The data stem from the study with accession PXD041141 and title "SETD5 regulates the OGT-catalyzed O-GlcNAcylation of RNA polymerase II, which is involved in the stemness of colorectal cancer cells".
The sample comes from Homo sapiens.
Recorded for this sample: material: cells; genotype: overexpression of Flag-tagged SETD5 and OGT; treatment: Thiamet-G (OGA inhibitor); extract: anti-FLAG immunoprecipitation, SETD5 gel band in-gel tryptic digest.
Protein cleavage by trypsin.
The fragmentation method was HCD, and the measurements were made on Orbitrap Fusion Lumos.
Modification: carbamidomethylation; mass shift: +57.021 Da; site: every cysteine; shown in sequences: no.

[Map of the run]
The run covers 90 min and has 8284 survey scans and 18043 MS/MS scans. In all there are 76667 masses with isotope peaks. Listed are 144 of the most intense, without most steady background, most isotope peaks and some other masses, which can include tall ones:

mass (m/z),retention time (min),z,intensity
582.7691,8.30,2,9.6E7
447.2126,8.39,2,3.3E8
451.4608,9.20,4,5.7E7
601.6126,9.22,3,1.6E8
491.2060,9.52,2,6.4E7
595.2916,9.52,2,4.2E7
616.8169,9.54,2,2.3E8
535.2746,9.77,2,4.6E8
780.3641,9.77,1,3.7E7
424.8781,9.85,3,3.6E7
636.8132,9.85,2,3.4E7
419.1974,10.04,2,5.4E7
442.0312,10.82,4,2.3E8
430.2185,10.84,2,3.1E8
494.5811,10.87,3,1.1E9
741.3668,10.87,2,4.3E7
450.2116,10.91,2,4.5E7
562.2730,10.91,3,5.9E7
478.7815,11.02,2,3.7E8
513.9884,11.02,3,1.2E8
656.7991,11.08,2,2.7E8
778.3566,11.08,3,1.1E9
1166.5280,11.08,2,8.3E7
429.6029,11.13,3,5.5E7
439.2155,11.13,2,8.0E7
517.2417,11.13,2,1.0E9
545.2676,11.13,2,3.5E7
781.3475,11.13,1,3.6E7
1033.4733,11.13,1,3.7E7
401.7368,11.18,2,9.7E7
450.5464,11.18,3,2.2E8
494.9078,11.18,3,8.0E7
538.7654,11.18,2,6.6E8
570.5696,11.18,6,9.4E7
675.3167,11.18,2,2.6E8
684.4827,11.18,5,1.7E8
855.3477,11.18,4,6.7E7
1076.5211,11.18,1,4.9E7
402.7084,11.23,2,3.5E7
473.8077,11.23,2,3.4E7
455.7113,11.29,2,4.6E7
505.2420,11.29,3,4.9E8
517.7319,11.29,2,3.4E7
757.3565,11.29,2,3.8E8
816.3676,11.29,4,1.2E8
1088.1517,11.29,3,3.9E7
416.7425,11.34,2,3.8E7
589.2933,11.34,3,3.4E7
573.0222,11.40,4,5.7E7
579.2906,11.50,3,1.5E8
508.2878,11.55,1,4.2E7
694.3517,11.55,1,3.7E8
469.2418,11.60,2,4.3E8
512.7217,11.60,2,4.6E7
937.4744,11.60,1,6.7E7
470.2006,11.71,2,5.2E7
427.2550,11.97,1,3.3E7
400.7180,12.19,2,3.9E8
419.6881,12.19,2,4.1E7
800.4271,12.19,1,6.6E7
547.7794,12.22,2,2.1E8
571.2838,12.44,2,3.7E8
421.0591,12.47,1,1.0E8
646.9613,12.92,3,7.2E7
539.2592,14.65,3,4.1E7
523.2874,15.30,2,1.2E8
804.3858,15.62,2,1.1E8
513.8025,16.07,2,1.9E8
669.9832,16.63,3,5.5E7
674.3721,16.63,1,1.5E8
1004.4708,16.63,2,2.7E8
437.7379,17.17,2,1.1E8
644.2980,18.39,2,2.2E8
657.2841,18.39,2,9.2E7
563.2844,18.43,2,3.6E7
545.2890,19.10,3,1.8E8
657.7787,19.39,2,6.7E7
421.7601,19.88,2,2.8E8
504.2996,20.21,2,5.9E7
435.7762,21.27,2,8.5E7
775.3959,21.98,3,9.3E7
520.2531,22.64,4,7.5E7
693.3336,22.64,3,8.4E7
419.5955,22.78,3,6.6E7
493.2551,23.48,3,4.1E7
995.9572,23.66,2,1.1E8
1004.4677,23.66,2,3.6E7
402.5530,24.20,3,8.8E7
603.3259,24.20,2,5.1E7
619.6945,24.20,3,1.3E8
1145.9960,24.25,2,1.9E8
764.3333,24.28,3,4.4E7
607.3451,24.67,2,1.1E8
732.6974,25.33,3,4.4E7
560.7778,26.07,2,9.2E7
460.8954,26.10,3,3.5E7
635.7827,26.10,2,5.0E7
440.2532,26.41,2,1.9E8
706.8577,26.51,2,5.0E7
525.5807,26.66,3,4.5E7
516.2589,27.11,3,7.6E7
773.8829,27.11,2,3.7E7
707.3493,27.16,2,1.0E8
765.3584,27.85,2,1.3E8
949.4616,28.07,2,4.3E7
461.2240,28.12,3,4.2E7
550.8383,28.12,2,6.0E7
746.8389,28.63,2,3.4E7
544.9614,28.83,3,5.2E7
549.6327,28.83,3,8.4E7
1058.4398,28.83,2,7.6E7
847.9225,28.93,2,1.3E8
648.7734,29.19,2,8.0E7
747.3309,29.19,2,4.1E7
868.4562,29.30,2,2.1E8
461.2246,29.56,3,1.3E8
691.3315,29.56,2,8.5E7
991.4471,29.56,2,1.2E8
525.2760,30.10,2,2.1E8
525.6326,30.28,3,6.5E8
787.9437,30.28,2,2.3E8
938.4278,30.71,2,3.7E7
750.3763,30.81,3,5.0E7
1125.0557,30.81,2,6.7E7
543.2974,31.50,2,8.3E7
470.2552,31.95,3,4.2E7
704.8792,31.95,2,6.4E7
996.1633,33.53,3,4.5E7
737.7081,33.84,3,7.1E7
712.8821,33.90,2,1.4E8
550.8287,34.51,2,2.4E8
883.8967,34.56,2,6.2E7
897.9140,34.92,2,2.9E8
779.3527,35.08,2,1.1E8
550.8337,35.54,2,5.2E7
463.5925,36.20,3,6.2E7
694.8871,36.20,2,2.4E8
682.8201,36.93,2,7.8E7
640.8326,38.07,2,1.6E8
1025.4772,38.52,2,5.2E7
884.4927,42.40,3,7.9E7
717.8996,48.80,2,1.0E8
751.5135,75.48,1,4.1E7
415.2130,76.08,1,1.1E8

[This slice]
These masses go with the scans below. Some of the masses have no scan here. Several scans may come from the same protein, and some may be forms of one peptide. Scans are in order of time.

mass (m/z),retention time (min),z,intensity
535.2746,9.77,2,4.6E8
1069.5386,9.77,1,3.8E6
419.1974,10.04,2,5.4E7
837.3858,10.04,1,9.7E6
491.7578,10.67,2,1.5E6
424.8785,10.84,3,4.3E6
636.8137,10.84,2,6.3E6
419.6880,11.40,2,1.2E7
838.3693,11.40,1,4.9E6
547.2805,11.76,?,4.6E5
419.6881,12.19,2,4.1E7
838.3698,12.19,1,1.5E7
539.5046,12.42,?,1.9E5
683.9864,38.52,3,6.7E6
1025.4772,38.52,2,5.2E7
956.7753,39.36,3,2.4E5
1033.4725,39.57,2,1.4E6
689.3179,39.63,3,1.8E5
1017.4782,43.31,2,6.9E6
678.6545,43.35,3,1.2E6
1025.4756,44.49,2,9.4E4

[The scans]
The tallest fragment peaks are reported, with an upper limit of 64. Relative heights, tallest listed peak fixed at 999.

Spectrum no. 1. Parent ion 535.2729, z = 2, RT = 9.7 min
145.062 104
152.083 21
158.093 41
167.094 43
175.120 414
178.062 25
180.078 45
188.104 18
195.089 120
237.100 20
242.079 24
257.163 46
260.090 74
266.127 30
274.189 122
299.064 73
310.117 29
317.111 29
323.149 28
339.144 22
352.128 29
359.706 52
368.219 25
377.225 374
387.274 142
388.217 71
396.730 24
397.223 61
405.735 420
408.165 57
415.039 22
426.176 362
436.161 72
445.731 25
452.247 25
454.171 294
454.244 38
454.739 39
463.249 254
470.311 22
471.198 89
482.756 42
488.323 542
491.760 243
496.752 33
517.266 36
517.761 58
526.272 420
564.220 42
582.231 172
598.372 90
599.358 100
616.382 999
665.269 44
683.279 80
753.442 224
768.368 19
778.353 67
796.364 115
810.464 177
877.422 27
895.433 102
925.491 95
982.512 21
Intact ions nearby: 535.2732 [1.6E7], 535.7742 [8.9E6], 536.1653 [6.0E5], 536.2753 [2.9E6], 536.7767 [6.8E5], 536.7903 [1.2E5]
Assignment: SGDGHQTLVR (confident)
From: Histone-lysine N-methyltransferase SETD5 (SETD5, Q9C0A6)
Interpreted peaks:
145.062 104 b2
152.083 21 n/a
158.093 41 y1-NH3
167.094 43 internal GH-CO
175.120 414 y1
178.062 25 n/a
180.078 45 n/a
188.104 18 n/a
195.089 120 internal GH
237.100 20 n/a
242.079 24 b3-H2O
257.163 46 y2-NH3
260.090 74 b3
266.127 30 internal HQ
274.189 122 y2
299.064 73 n/a
310.117 29 internal DGH
317.111 29 b4
323.149 28 internal GHQ
339.144 22 n/a
352.128 29 n/a
359.706 52 n/a
368.219 25 y6-H2O(2+)
377.225 374 y6(2+)
387.274 142 y3
388.217 71 n/a
396.730 24 y7-H2O(2+)
397.223 61 y7-NH3(2+)
405.735 420 y7(2+)
408.165 57 n/a
415.039 22 n/a
426.176 362 a5
436.161 72 b5-H2O
445.731 25 n/a
452.247 25 n/a
454.171 294 b5
454.244 38 y8-H2O(2+)
454.739 39 y8-NH3(2+)
463.249 254 y8(2+)
470.311 22 y4-H2O
471.198 89 n/a
482.756 42 y9-H2O(2+)
488.323 542 y4
491.760 243 y9(2+)
496.752 33 n/a
517.266 36 n/a
517.761 58 n/a
526.272 420 p-H2O(2+)
564.220 42 b6-H2O
582.231 172 b6
598.372 90 y5-H2O
599.358 100 y5-NH3
616.382 999 y5
665.269 44 b7-H2O
683.279 80 b7
753.442 224 y6
768.368 19 a8
778.353 67 b8-H2O
796.364 115 b8
810.464 177 y7
877.422 27 b9-H2O
895.433 102 b9
925.491 95 y8
982.512 21 y9

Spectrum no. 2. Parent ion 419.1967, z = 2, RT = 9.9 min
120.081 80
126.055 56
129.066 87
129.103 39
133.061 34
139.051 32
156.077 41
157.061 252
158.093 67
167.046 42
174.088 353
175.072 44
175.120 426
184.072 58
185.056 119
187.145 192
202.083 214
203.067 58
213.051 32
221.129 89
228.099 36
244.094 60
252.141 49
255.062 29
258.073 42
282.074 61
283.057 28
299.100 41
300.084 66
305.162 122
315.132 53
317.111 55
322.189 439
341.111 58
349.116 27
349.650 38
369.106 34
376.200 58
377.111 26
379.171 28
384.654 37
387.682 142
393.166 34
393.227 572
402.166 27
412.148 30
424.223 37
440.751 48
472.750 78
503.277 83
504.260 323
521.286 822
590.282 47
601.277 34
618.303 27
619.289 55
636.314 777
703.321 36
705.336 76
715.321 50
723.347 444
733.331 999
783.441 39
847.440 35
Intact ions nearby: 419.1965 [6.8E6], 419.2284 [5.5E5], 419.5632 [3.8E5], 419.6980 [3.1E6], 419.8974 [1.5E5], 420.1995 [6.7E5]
Assignment: NSDQAFR (confident)
From: Histone-lysine N-methyltransferase SETD5 (SETD5, Q9C0A6)
Interpreted peaks:
120.081 80 immonium F
126.055 56 n/a
129.066 87 n/a
129.103 39 n/a
133.061 34 n/a
139.051 32 n/a
156.077 41 n/a
157.061 252 n/a
158.093 67 y1-NH3
167.046 42 n/a
174.088 353 a2
175.072 44 internal SD-CO
175.120 426 y1
184.072 58 b2-H2O
185.056 119 b2-NH3
187.145 192 n/a
202.083 214 b2
203.067 58 internal SD
213.051 32 n/a
221.129 89 n/a
228.099 36 n/a
244.094 60 internal DQ
252.141 49 n/a
255.062 29 n/a
258.073 42 n/a
282.074 61 n/a
283.057 28 n/a
299.100 41 b3-H2O
300.084 66 b3-NH3
305.162 122 y2-NH3
315.132 53 internal DQA
317.111 55 b3
322.189 439 y2
341.111 58 n/a
349.116 27 n/a
349.650 38 n/a
369.106 34 n/a
376.200 58 y3-NH3
377.111 26 n/a
379.171 28 n/a
384.654 37 n/a
387.682 142 n/a
393.166 34 n/a
393.227 572 y3
402.166 27 internal SDQA
412.148 30 n/a
424.223 37 n/a
440.751 48 n/a
472.750 78 n/a
503.277 83 y4-H2O
504.260 323 y4-NH3
521.286 822 y4
590.282 47 n/a
601.277 34 n/a
618.303 27 y5-H2O
619.289 55 y5-NH3
636.314 777 y5
703.321 36 n/a
705.336 76 y6-H2O
715.321 50 n/a
723.347 444 y6
733.331 999 n/a
783.441 39 n/a
847.440 35 n/a

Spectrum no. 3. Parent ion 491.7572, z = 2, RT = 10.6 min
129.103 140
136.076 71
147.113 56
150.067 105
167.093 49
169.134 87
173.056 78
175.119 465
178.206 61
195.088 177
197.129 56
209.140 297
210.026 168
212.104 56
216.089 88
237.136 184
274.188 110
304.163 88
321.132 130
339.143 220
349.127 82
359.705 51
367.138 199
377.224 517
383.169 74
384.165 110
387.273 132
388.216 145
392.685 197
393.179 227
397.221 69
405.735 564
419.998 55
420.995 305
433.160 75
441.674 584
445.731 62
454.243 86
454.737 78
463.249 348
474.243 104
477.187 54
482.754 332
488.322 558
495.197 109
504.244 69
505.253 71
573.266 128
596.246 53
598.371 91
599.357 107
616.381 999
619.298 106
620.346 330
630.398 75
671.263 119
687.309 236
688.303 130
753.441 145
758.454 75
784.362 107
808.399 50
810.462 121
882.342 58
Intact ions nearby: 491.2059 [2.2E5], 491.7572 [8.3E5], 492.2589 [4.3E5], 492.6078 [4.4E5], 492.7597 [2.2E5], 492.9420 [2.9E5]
Relative to scan 1, this peptide measures about 87.03 Da lighter. Shared peaks include that scan's y3, y4, y5, y6, y6(2+), y7, y7(2+) and y8(2+). Shifted by that mass: scan 1's b3 to 173.056 (b2 here), b5 to 367.138 (b4 here), b6 to 495.197 (b5 here), b7 to 596.246 (b6 here), b9 to 808.399 (b8 here).
Assignment: GDGHQTLVR (confident)
From: Histone-lysine N-methyltransferase SETD5 (SETD5, Q9C0A6)
Interpreted peaks:
129.103 140 n/a
136.076 71 n/a
147.113 56 n/a
150.067 105 n/a
167.093 49 internal GH-CO
169.134 87 n/a
173.056 78 b2
175.119 465 y1
178.206 61 n/a
195.088 177 internal GH
197.129 56 n/a
209.140 297 n/a
210.026 168 n/a
212.104 56 n/a
216.089 88 n/a
237.136 184 n/a
274.188 110 y2
304.163 88 n/a
321.132 130 n/a
339.143 220 a4
349.127 82 b4-H2O
359.705 51 n/a
367.138 199 b4
377.224 517 y6(2+)
383.169 74 n/a
384.165 110 n/a
387.273 132 y3
388.216 145 n/a
392.685 197 n/a
393.179 227 n/a
397.221 69 y7-NH3(2+)
405.735 564 y7(2+)
419.998 55 n/a
420.995 305 n/a
433.160 75 n/a
441.674 584 n/a
445.731 62 n/a
454.243 86 y8-H2O(2+)
454.737 78 y8-NH3(2+)
463.249 348 y8(2+)
474.243 104 n/a
477.187 54 b5-H2O
482.754 332 p-H2O(2+)
488.322 558 y4
495.197 109 b5
504.244 69 n/a
505.253 71 n/a
573.266 128 n/a
596.246 53 b6
598.371 91 y5-H2O
599.357 107 y5-NH3
616.381 999 y5
619.298 106 n/a
620.346 330 n/a
630.398 75 n/a
671.263 119 n/a
687.309 236 n/a
688.303 130 n/a
753.441 145 y6
758.454 75 n/a
784.362 107 n/a
808.399 50 b8
810.462 121 y7
882.342 58 n/a

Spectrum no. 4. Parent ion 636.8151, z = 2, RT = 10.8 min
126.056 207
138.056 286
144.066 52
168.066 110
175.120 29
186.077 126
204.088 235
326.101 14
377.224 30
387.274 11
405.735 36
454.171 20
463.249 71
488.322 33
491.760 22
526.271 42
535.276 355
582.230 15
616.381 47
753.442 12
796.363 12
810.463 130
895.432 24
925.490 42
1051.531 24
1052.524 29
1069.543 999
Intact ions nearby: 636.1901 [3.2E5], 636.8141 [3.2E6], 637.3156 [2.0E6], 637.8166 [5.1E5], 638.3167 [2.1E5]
Assignment: SGDGHQTLVR, carrying O-linked sugar of composition HexNAc1 (+203.079 Da) at an undetermined site (fairly confident)
From: Histone-lysine N-methyltransferase SETD5 (SETD5, Q9C0A6)
Interpreted peaks:
126.056 207 n/a
138.056 286 HexNAc fragment oxonium
144.066 52 HexNAc fragment oxonium
168.066 110 HexNAc-2H2O oxonium
175.120 29 y1
186.077 126 HexNAc-H2O oxonium
204.088 235 HexNAc oxonium
326.101 14 n/a
377.224 30 y6(2+)
387.274 11 y3
405.735 36 y7(2+)
454.171 20 b5
463.249 71 y8(2+)
488.322 33 y4
491.760 22 y9(2+)
526.271 42 n/a
535.276 355 Y0(2+)
582.230 15 b6
616.381 47 y5
753.442 12 y6
796.363 12 b8
810.463 130 y7
895.432 24 b9
925.490 42 y8
1051.531 24 n/a
1052.524 29 n/a
1069.543 999 Y0

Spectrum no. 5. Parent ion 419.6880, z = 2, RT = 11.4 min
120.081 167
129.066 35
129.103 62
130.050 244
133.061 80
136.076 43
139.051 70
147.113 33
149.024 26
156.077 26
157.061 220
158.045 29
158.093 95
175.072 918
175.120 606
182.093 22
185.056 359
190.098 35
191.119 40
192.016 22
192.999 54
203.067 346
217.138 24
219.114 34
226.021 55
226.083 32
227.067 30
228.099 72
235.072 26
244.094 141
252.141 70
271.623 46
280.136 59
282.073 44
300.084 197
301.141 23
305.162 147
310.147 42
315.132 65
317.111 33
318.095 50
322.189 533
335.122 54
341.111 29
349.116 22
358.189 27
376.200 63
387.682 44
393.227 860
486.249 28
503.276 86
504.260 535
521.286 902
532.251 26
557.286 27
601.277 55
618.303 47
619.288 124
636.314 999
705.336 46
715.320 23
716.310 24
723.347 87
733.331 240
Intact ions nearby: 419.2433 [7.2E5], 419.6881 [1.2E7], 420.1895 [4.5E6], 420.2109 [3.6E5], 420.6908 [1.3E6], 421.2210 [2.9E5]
Compared with scan 2, the neutral mass is about 0.98 Da heavier. Recurring here: scan 2's y1, y2, y3, y4, y5 and y6. Moved by the same mass: that scan's b2 to 203.067, b3 to 318.095.
Assignment: N(deam)SDQAFR (confident)
From: Histone-lysine N-methyltransferase SETD5 (SETD5, Q9C0A6)
Interpreted peaks:
120.081 167 immonium F
129.066 35 n/a
129.103 62 n/a
130.050 244 n/a
133.061 80 n/a
136.076 43 n/a
139.051 70 n/a
147.113 33 n/a
149.024 26 n/a
156.077 26 n/a
157.061 220 n/a
158.045 29 n/a
158.093 95 y1-NH3
175.072 918 a2
175.120 606 y1
182.093 22 n/a
185.056 359 b2-H2O
190.098 35 n/a
191.119 40 internal AF-CO
192.016 22 n/a
192.999 54 n/a
203.067 346 b2
217.138 24 n/a
219.114 34 internal AF
226.021 55 n/a
226.083 32 n/a
227.067 30 n/a
228.099 72 n/a
235.072 26 n/a
244.094 141 internal DQ
252.141 70 n/a
271.623 46 n/a
280.136 59 n/a
282.073 44 n/a
300.084 197 b3-H2O
301.141 23 n/a
305.162 147 y2-NH3
310.147 42 y5-NH3(2+)
315.132 65 internal DQA
317.111 33 n/a
318.095 50 b3
322.189 533 y2
335.122 54 n/a
341.111 29 n/a
349.116 22 n/a
358.189 27 n/a
376.200 63 y3-NH3
387.682 44 n/a
393.227 860 y3
486.249 28 n/a
503.276 86 y4-H2O
504.260 535 y4-NH3
521.286 902 y4
532.251 26 n/a
557.286 27 n/a
601.277 55 n/a
618.303 47 y5-H2O
619.288 124 y5-NH3
636.314 999 y5
705.336 46 y6-H2O
715.320 23 n/a
716.310 24 n/a
723.347 87 y6
733.331 240 n/a

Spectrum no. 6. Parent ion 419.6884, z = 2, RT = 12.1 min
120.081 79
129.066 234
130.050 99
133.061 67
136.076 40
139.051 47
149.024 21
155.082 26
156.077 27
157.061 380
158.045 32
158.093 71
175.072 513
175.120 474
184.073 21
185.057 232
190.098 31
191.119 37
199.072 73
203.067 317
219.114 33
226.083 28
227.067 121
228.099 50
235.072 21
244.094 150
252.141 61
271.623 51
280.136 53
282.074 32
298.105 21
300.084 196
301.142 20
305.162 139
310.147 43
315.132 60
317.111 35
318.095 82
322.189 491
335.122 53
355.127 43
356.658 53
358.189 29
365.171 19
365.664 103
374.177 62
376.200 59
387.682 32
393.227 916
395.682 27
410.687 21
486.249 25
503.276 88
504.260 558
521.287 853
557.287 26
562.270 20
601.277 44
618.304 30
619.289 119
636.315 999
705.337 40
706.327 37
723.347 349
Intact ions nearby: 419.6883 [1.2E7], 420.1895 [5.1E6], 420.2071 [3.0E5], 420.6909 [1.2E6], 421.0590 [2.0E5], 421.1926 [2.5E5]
The same precursor as scan 5. Shared peaks include that scan's b2, b3, y1, y2, y3, y4, y5 and y6.
Assignment: N(deam)SDQAFR (confident)
From: Histone-lysine N-methyltransferase SETD5 (SETD5, Q9C0A6)
Interpreted peaks:
120.081 79 immonium F
129.066 234 n/a
130.050 99 n/a
133.061 67 n/a
136.076 40 n/a
139.051 47 n/a
149.024 21 n/a
155.082 26 n/a
156.077 27 n/a
157.061 380 n/a
158.045 32 n/a
158.093 71 y1-NH3
175.072 513 a2
175.120 474 y1
184.073 21 n/a
185.057 232 b2-H2O
190.098 31 n/a
191.119 37 internal AF-CO
199.072 73 n/a
203.067 317 b2
219.114 33 internal AF
226.083 28 n/a
227.067 121 n/a
228.099 50 n/a
235.072 21 n/a
244.094 150 internal DQ
252.141 61 n/a
271.623 51 n/a
280.136 53 n/a
282.074 32 n/a
298.105 21 n/a
300.084 196 b3-H2O
301.142 20 n/a
305.162 139 y2-NH3
310.147 43 y5-NH3(2+)
315.132 60 internal DQA
317.111 35 n/a
318.095 82 b3
322.189 491 y2
335.122 53 n/a
355.127 43 n/a
356.658 53 n/a
358.189 29 n/a
365.171 19 n/a
365.664 103 n/a
374.177 62 n/a
376.200 59 y3-NH3
387.682 32 n/a
393.227 916 y3
395.682 27 n/a
410.687 21 p-H2O(2+)
486.249 25 n/a
503.276 88 y4-H2O
504.260 558 y4-NH3
521.287 853 y4
557.287 26 n/a
562.270 20 n/a
601.277 44 n/a
618.304 30 y5-H2O
619.289 119 y5-NH3
636.315 999 y5
705.337 40 y6-H2O
706.327 37 y6-NH3
723.347 349 y6

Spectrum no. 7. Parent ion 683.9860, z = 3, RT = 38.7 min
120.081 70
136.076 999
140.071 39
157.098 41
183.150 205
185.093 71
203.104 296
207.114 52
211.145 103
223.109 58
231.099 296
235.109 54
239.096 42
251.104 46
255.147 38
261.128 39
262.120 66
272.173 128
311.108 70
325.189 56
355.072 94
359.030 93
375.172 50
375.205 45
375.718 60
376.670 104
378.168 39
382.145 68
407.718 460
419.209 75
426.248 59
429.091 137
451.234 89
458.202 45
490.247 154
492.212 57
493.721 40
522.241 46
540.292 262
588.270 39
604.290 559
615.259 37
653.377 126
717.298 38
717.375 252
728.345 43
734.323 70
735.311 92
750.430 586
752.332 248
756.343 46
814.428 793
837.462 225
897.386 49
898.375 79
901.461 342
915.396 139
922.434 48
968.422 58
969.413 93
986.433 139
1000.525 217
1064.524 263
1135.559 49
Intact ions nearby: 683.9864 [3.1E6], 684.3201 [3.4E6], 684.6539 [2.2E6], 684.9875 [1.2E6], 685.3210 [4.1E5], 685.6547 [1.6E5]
Assignment: TEFNLM(ox)YAYSPLNAM(ox)PR (confident)
From: Histone-lysine N-methyltransferase SETD5 (SETD5, Q9C0A6)
Interpreted peaks:
120.081 70 immonium F
136.076 999 immonium Y
140.071 39 n/a
157.098 41 internal SP-CO
183.150 205 internal PL-CO
185.093 71 internal SP
203.104 296 a2
207.114 52 internal YA-CO
211.145 103 internal PL
223.109 58 internal YS-CO
231.099 296 b2
235.109 54 internal YA
239.096 42 n/a
251.104 46 internal YS
255.147 38 y2-NH3
261.128 39 internal LM(ox)
262.120 66 internal FN
272.173 128 y2
311.108 70 internal M(ox)Y
325.189 56 internal PLN
355.072 94 n/a
359.030 93 n/a
375.172 50 internal NLM(ox)
375.205 45 internal FNL
375.718 60 y7-CH4SO(2+)
376.670 104 n/a
378.168 39 b3
382.145 68 internal M(ox)YA
407.718 460 y7(2+)
419.209 75 y3
426.248 59 y4-CH4SO
429.091 137 n/a
451.234 89 y8(2+)
458.202 45 n/a
490.247 154 y4
492.212 57 b4
493.721 40 n/a
522.241 46 internal FNLM(ox)
540.292 262 y5-CH4SO
588.270 39 b5-NH3
604.290 559 y5
615.259 37 n/a
653.377 126 y6-CH4SO
717.298 38 n/a
717.375 252 y6
728.345 43 n/a
734.323 70 b6-H2O
735.311 92 b6-NH3
750.430 586 y7-CH4SO
752.332 248 b6
756.343 46 n/a
814.428 793 y7
837.462 225 y8-CH4SO
897.386 49 b7-H2O
898.375 79 b7-NH3
901.461 342 y8
915.396 139 b7
922.434 48 b8-CH4SO
968.422 58 b8-H2O
969.413 93 b8-NH3
986.433 139 b8
1000.525 217 y9-CH4SO
1064.524 263 y9
1135.559 49 y10

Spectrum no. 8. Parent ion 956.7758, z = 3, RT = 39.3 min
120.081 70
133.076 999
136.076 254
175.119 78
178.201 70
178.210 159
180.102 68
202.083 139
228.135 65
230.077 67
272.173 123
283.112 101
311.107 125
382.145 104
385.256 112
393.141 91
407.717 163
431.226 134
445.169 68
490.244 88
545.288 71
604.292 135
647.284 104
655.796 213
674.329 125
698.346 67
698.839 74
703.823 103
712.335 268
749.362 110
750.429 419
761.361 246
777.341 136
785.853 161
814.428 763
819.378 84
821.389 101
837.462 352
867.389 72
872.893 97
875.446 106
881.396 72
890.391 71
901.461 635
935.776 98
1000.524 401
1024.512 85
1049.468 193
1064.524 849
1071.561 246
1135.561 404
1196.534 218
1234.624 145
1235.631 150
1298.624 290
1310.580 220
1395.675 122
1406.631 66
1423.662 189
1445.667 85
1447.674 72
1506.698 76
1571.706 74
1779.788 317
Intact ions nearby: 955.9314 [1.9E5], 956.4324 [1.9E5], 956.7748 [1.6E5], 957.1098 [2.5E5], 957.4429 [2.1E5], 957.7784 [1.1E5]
Relative to scan 7, the neutral mass is about 818.37 Da heavier. Recurring here: scan 7's y2, y4, y5, y7, y7(2+), y8, y9 and y10. Moved by the same mass: that scan's b2 to 1049.468 (b9 here), b3 to 1196.534 (b10 here), b4 to 1310.580 (b11 here).
Assignment: NSDQAFRTEFNLM(ox)YAYSPLNAM(ox)PR (confident)
From: Histone-lysine N-methyltransferase SETD5 (SETD5, Q9C0A6)
Interpreted peaks:
120.081 70 immonium F
133.076 999 n/a
136.076 254 immonium Y
175.119 78 y1
178.201 70 n/a
178.210 159 n/a
180.102 68 n/a
202.083 139 b2
228.135 65 internal NL
230.077 67 n/a
272.173 123 y2
283.112 101 internal M(ox)Y-CO
311.107 125 internal M(ox)Y
382.145 104 internal M(ox)YA
385.256 112 n/a
393.141 91 n/a
407.717 163 y7(2+)
431.226 134 n/a
445.169 68 b4
490.244 88 y4
545.288 71 n/a
604.292 135 y5
647.284 104 b11-NH3(2+)
655.796 213 b11(2+)
674.329 125 n/a
698.346 67 n/a
698.839 74 n/a
703.823 103 b12-NH3(2+)
712.335 268 b12(2+)
749.362 110 n/a
750.429 419 y7-CH4SO
761.361 246 n/a
777.341 136 b13-NH3(2+)
785.853 161 b13(2+)
814.428 763 y7
819.378 84 b7
821.389 101 n/a
837.462 352 y8-CH4SO
867.389 72 b14(2+)
872.893 97 n/a
875.446 106 n/a
881.396 72 n/a
890.391 71 n/a
901.461 635 y8
935.776 98 n/a
1000.524 401 y9-CH4SO
1024.512 85 n/a
1049.468 193 b9
1064.524 849 y9
1071.561 246 y10-CH4SO
1135.561 404 y10
1196.534 218 b10
1234.624 145 y11-CH4SO
1235.631 150 y11-CH4SO isotope
1298.624 290 y11
1310.580 220 b11
1395.675 122 a12
1406.631 66 b12-NH3
1423.662 189 b12
1445.667 85 y12
1447.674 72 n/a
1506.698 76 b13-CH4SO
1571.706 74 n/a
1779.788 317 n/a

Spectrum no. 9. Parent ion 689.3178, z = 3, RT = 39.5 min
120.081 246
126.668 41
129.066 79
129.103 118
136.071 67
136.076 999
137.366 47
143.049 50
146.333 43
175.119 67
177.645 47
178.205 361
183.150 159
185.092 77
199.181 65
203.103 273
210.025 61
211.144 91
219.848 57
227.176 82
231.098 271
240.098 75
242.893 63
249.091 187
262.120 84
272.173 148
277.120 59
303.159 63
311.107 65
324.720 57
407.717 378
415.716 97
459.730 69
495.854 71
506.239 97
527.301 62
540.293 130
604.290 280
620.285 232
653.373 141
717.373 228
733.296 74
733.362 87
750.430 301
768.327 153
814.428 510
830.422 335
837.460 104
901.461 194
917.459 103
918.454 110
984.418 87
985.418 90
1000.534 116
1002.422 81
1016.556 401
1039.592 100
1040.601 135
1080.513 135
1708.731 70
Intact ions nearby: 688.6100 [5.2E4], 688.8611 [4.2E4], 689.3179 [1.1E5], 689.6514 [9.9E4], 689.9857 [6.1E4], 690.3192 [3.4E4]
Against scan 7, this peptide measures about 16.00 Da heavier. The peaks in common include scan 7's b2 and y2. Shifted by that mass, divided by the ion's charge: scan 7's y4 to 506.239, y5 to 620.285, y6 to 733.362, y7 to 830.422, y7(2+) to 415.716.
Assignment: TEFNLM(ox)YAYSPLNAM(diox)PR (fairly confident)
From: Histone-lysine N-methyltransferase SETD5 (SETD5, Q9C0A6)
Interpreted peaks:
120.081 246 immonium F
126.668 41 n/a
129.066 79 n/a
129.103 118 n/a
136.071 67 n/a
136.076 999 immonium Y
137.366 47 n/a
143.049 50 n/a
146.333 43 n/a
175.119 67 y1
177.645 47 n/a
178.205 361 n/a
183.150 159 n/a
185.092 77 n/a
199.181 65 n/a
203.103 273 a2
210.025 61 n/a
211.144 91 n/a
219.848 57 n/a
227.176 82 n/a
231.098 271 b2
240.098 75 n/a
242.893 63 n/a
249.091 187 n/a
262.120 84 n/a
272.173 148 y2
277.120 59 n/a
303.159 63 n/a
311.107 65 n/a
324.720 57 n/a
407.717 378 n/a
415.716 97 y7(2+)
459.730 69 n/a
495.854 71 n/a
506.239 97 y4
527.301 62 n/a
540.293 130 n/a
604.290 280 n/a
620.285 232 y5
653.373 141 n/a
717.373 228 n/a
733.296 74 n/a
733.362 87 y6
750.430 301 n/a
768.327 153 n/a
814.428 510 n/a
830.422 335 y7
837.460 104 n/a
901.461 194 n/a
917.459 103 y8
918.454 110 n/a
984.418 87 n/a
985.418 90 n/a
1000.534 116 n/a
1002.422 81 n/a
1016.556 401 n/a
1039.592 100 n/a
1040.601 135 n/a
1080.513 135 y9
1708.731 70 n/a

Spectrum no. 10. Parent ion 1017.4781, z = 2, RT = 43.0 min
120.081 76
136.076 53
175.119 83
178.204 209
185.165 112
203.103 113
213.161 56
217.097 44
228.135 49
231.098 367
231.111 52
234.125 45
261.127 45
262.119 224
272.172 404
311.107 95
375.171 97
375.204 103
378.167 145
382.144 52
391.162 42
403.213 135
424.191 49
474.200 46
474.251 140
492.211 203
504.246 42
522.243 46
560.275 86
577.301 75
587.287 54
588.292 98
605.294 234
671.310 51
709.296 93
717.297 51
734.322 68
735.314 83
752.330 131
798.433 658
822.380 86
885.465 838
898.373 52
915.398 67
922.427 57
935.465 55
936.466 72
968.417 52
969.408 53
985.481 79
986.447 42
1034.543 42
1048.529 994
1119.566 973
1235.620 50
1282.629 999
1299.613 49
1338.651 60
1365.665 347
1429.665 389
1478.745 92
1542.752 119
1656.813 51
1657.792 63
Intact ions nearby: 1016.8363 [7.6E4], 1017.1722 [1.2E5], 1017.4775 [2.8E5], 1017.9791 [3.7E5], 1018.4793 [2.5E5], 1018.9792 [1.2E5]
Relative to scan 7, this peptide measures about 15.99 Da lighter. Shared peaks include that scan's b2, b3, b4, b6, b7 and y2. Shifted by that mass: scan 7's y3 to 403.213, y4 to 474.251, y5 to 588.292, y7 to 798.433, y8 to 885.465.
Assignment: TEFNLM(ox)YAYSPLNAMPR (confident)
From: Histone-lysine N-methyltransferase SETD5 (SETD5, Q9C0A6)
Interpreted peaks:
120.081 76 immonium F
136.076 53 immonium Y
175.119 83 y1
178.204 209 n/a
185.165 112 n/a
203.103 113 a2
213.161 56 n/a
217.097 44 n/a
228.135 49 internal NL
231.098 367 b2
231.111 52 n/a
234.125 45 internal FN-CO
261.127 45 internal LM(ox)
262.119 224 internal FN
272.172 404 y2
311.107 95 internal M(ox)Y
375.171 97 internal NLM(ox)
375.204 103 internal FNL
378.167 145 b3
382.144 52 internal M(ox)YA
391.162 42 internal EFN
403.213 135 y3
424.191 49 internal LM(ox)Y
474.200 46 b4-H2O
474.251 140 y4
492.211 203 b4
504.246 42 internal EFNL
522.243 46 internal FNLM(ox)
560.275 86 n/a
577.301 75 a5
587.287 54 b5-H2O
588.292 98 y5
605.294 234 b5
671.310 51 n/a
709.296 93 n/a
717.297 51 n/a
734.322 68 b6-H2O
735.314 83 n/a
752.330 131 b6
798.433 658 y7
822.380 86 n/a
885.465 838 y8
898.373 52 b7-NH3
915.398 67 b7
922.427 57 b8-CH4SO
935.465 55 n/a
936.466 72 n/a
968.417 52 b8-H2O
969.408 53 b8-NH3
985.481 79 p-CH4SO(2+)
986.447 42 n/a
1034.543 42 n/a
1048.529 994 y9
1119.566 973 y10
1235.620 50 n/a
1282.629 999 y11
1299.613 49 n/a
1338.651 60 n/a
1365.665 347 y12-CH4SO
1429.665 389 y12
1478.745 92 y13-CH4SO
1542.752 119 y13
1656.813 51 n/a
1657.792 63 n/a

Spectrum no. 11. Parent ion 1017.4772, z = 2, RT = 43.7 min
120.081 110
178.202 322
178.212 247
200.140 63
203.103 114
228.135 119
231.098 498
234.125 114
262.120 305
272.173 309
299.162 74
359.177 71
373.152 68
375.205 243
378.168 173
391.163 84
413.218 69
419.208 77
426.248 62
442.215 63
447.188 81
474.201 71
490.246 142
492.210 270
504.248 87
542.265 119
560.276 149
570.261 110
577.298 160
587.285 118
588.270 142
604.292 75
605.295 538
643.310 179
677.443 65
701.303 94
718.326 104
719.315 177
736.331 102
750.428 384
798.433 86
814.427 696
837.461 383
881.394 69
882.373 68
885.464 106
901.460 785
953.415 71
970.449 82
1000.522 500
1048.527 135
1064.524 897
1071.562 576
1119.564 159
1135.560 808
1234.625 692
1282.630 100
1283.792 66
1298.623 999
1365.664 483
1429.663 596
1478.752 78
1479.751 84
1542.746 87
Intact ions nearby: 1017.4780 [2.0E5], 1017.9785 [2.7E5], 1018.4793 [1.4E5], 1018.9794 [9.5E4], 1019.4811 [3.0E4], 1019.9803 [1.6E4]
The same precursor as scan 10. A modification may sit on another residue here, which would move the fragments between the two sites. Recurring here: that scan's b2, b3, b4, b5, y2, y12 and y13.
Assignment: TEFNLMYAYSPLNAM(ox)PR (confident)
From: Histone-lysine N-methyltransferase SETD5 (SETD5, Q9C0A6)
Interpreted peaks:
120.081 110 immonium F
178.202 322 n/a
178.212 247 n/a
200.140 63 internal NL-CO
203.103 114 a2
228.135 119 internal NL
231.098 498 b2
234.125 114 internal FN-CO
262.120 305 internal FN
272.173 309 y2
299.162 74 n/a
359.177 71 internal NLM
373.152 68 internal EFN-H2O
375.205 243 internal FNL
378.168 173 b3
391.163 84 internal EFN
413.218 69 n/a
419.208 77 y3
426.248 62 y4-CH4SO
442.215 63 n/a
447.188 81 n/a
474.201 71 b4-H2O
490.246 142 y4
492.210 270 b4
504.248 87 internal EFNL
542.265 119 n/a
560.276 149 n/a
570.261 110 n/a
577.298 160 a5
587.285 118 b5-H2O
588.270 142 b5-NH3
604.292 75 y5
605.295 538 b5
643.310 179 n/a
677.443 65 n/a
701.303 94 n/a
718.326 104 b6-H2O
719.315 177 b6-NH3
736.331 102 b6
750.428 384 y7-CH4SO
798.433 86 n/a
814.427 696 y7
837.461 383 y8-CH4SO
881.394 69 b7-H2O
882.373 68 b7-NH3
885.464 106 n/a
901.460 785 y8
953.415 71 b8-NH3
970.449 82 n/a
1000.522 500 y9-CH4SO
1048.527 135 n/a
1064.524 897 y9
1071.562 576 y10-CH4SO
1119.564 159 n/a
1135.560 808 y10
1234.625 692 y11-CH4SO
1282.630 100 n/a
1283.792 66 n/a
1298.623 999 y11
1365.664 483 y12-CH4SO
1429.663 596 y12
1478.752 78 y13-CH4SO
1479.751 84 y13-CH4SO isotope
1542.746 87 y13

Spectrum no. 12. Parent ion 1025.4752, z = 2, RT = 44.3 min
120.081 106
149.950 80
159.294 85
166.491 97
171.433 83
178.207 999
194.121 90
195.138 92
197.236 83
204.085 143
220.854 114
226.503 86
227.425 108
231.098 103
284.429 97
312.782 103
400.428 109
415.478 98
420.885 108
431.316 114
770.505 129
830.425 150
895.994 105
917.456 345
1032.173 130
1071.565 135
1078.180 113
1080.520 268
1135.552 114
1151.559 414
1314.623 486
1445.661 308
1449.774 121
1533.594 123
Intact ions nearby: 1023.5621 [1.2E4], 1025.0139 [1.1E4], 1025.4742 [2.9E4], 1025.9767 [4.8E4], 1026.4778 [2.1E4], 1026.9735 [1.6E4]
Assignment: TEFNLMYAYSP(ox)LNAM(ox)PR (doubtful) or TEFNLMYAYSPLNAM(ox)P(ox)R (doubtful)
The fragments leave the site open.
From: Histone-lysine N-methyltransferase SETD5 (SETD5, Q9C0A6), if the peptide is right
Interpreted peaks (top candidate):
120.081 106 immonium F
149.950 80 n/a
159.294 85 n/a
166.491 97 n/a
171.433 83 n/a
178.207 999 n/a
194.121 90 n/a
195.138 92 n/a
197.236 83 n/a
204.085 143 n/a
220.854 114 n/a
226.503 86 n/a
227.425 108 n/a
231.098 103 b2
284.429 97 n/a
312.782 103 n/a
400.428 109 n/a
415.478 98 n/a
420.885 108 n/a
431.316 114 n/a
770.505 129 n/a
830.425 150 y7
895.994 105 n/a
917.456 345 y8
1032.173 130 n/a
1071.565 135 n/a
1078.180 113 n/a
1080.520 268 y9
1135.552 114 n/a
1151.559 414 y10
1314.623 486 y11
1445.661 308 y12
1449.774 121 n/a
1533.594 123 n/a

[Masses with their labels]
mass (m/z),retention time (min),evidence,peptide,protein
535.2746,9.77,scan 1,SGDGHQTLVR,SETD5
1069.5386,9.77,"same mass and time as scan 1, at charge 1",SGDGHQTLVR,SETD5
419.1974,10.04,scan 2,NSDQAFR,SETD5
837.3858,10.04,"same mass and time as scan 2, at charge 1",NSDQAFR,SETD5
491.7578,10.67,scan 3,GDGHQTLVR,SETD5
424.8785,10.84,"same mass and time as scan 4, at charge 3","SGDGHQTLVR, carrying O-linked sugar of composition HexNAc1 (+203.079 Da) at an undetermined site",SETD5
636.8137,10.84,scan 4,"SGDGHQTLVR plus O-linked sugar of composition HexNAc1 (+203.079 Da), site not determined",SETD5
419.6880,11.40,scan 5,N(deam)SDQAFR,SETD5
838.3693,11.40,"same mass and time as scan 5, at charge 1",N(deam)SDQAFR,SETD5
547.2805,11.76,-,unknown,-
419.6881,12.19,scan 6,N(deam)SDQAFR,SETD5
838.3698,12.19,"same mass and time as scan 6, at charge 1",N(deam)SDQAFR,SETD5
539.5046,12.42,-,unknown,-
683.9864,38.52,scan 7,TEFNLM(ox)YAYSPLNAM(ox)PR,SETD5
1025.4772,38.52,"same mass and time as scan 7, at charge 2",TEFNLM(ox)YAYSPLNAM(ox)PR,SETD5
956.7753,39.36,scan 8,NSDQAFRTEFNLM(ox)YAYSPLNAM(ox)PR,SETD5
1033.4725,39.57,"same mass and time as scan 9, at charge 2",TEFNLM(ox)YAYSPLNAM(diox)PR,SETD5
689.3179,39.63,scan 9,TEFNLM(ox)YAYSPLNAM(diox)PR,SETD5
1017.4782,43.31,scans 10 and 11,TEFNLM(ox)YAYSPLNAMPR,SETD5
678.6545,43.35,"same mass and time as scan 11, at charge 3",TEFNLMYAYSPLNAM(ox)PR,SETD5
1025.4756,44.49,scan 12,TEFNLMYAYSP(ox)LNAM(ox)PR (only a guess),"SETD5, if the peptide is right"

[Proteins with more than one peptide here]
- Scans 1, 2, 3, 4, 5, 6, 7, 8, 9, 10 and 11: 5 peptides of Histone-lysine N-methyltransferase SETD5 (SETD5, Q9C0A6). These scans cover residues 962-995 of its 1442 residues. Scan 12 may belong here too.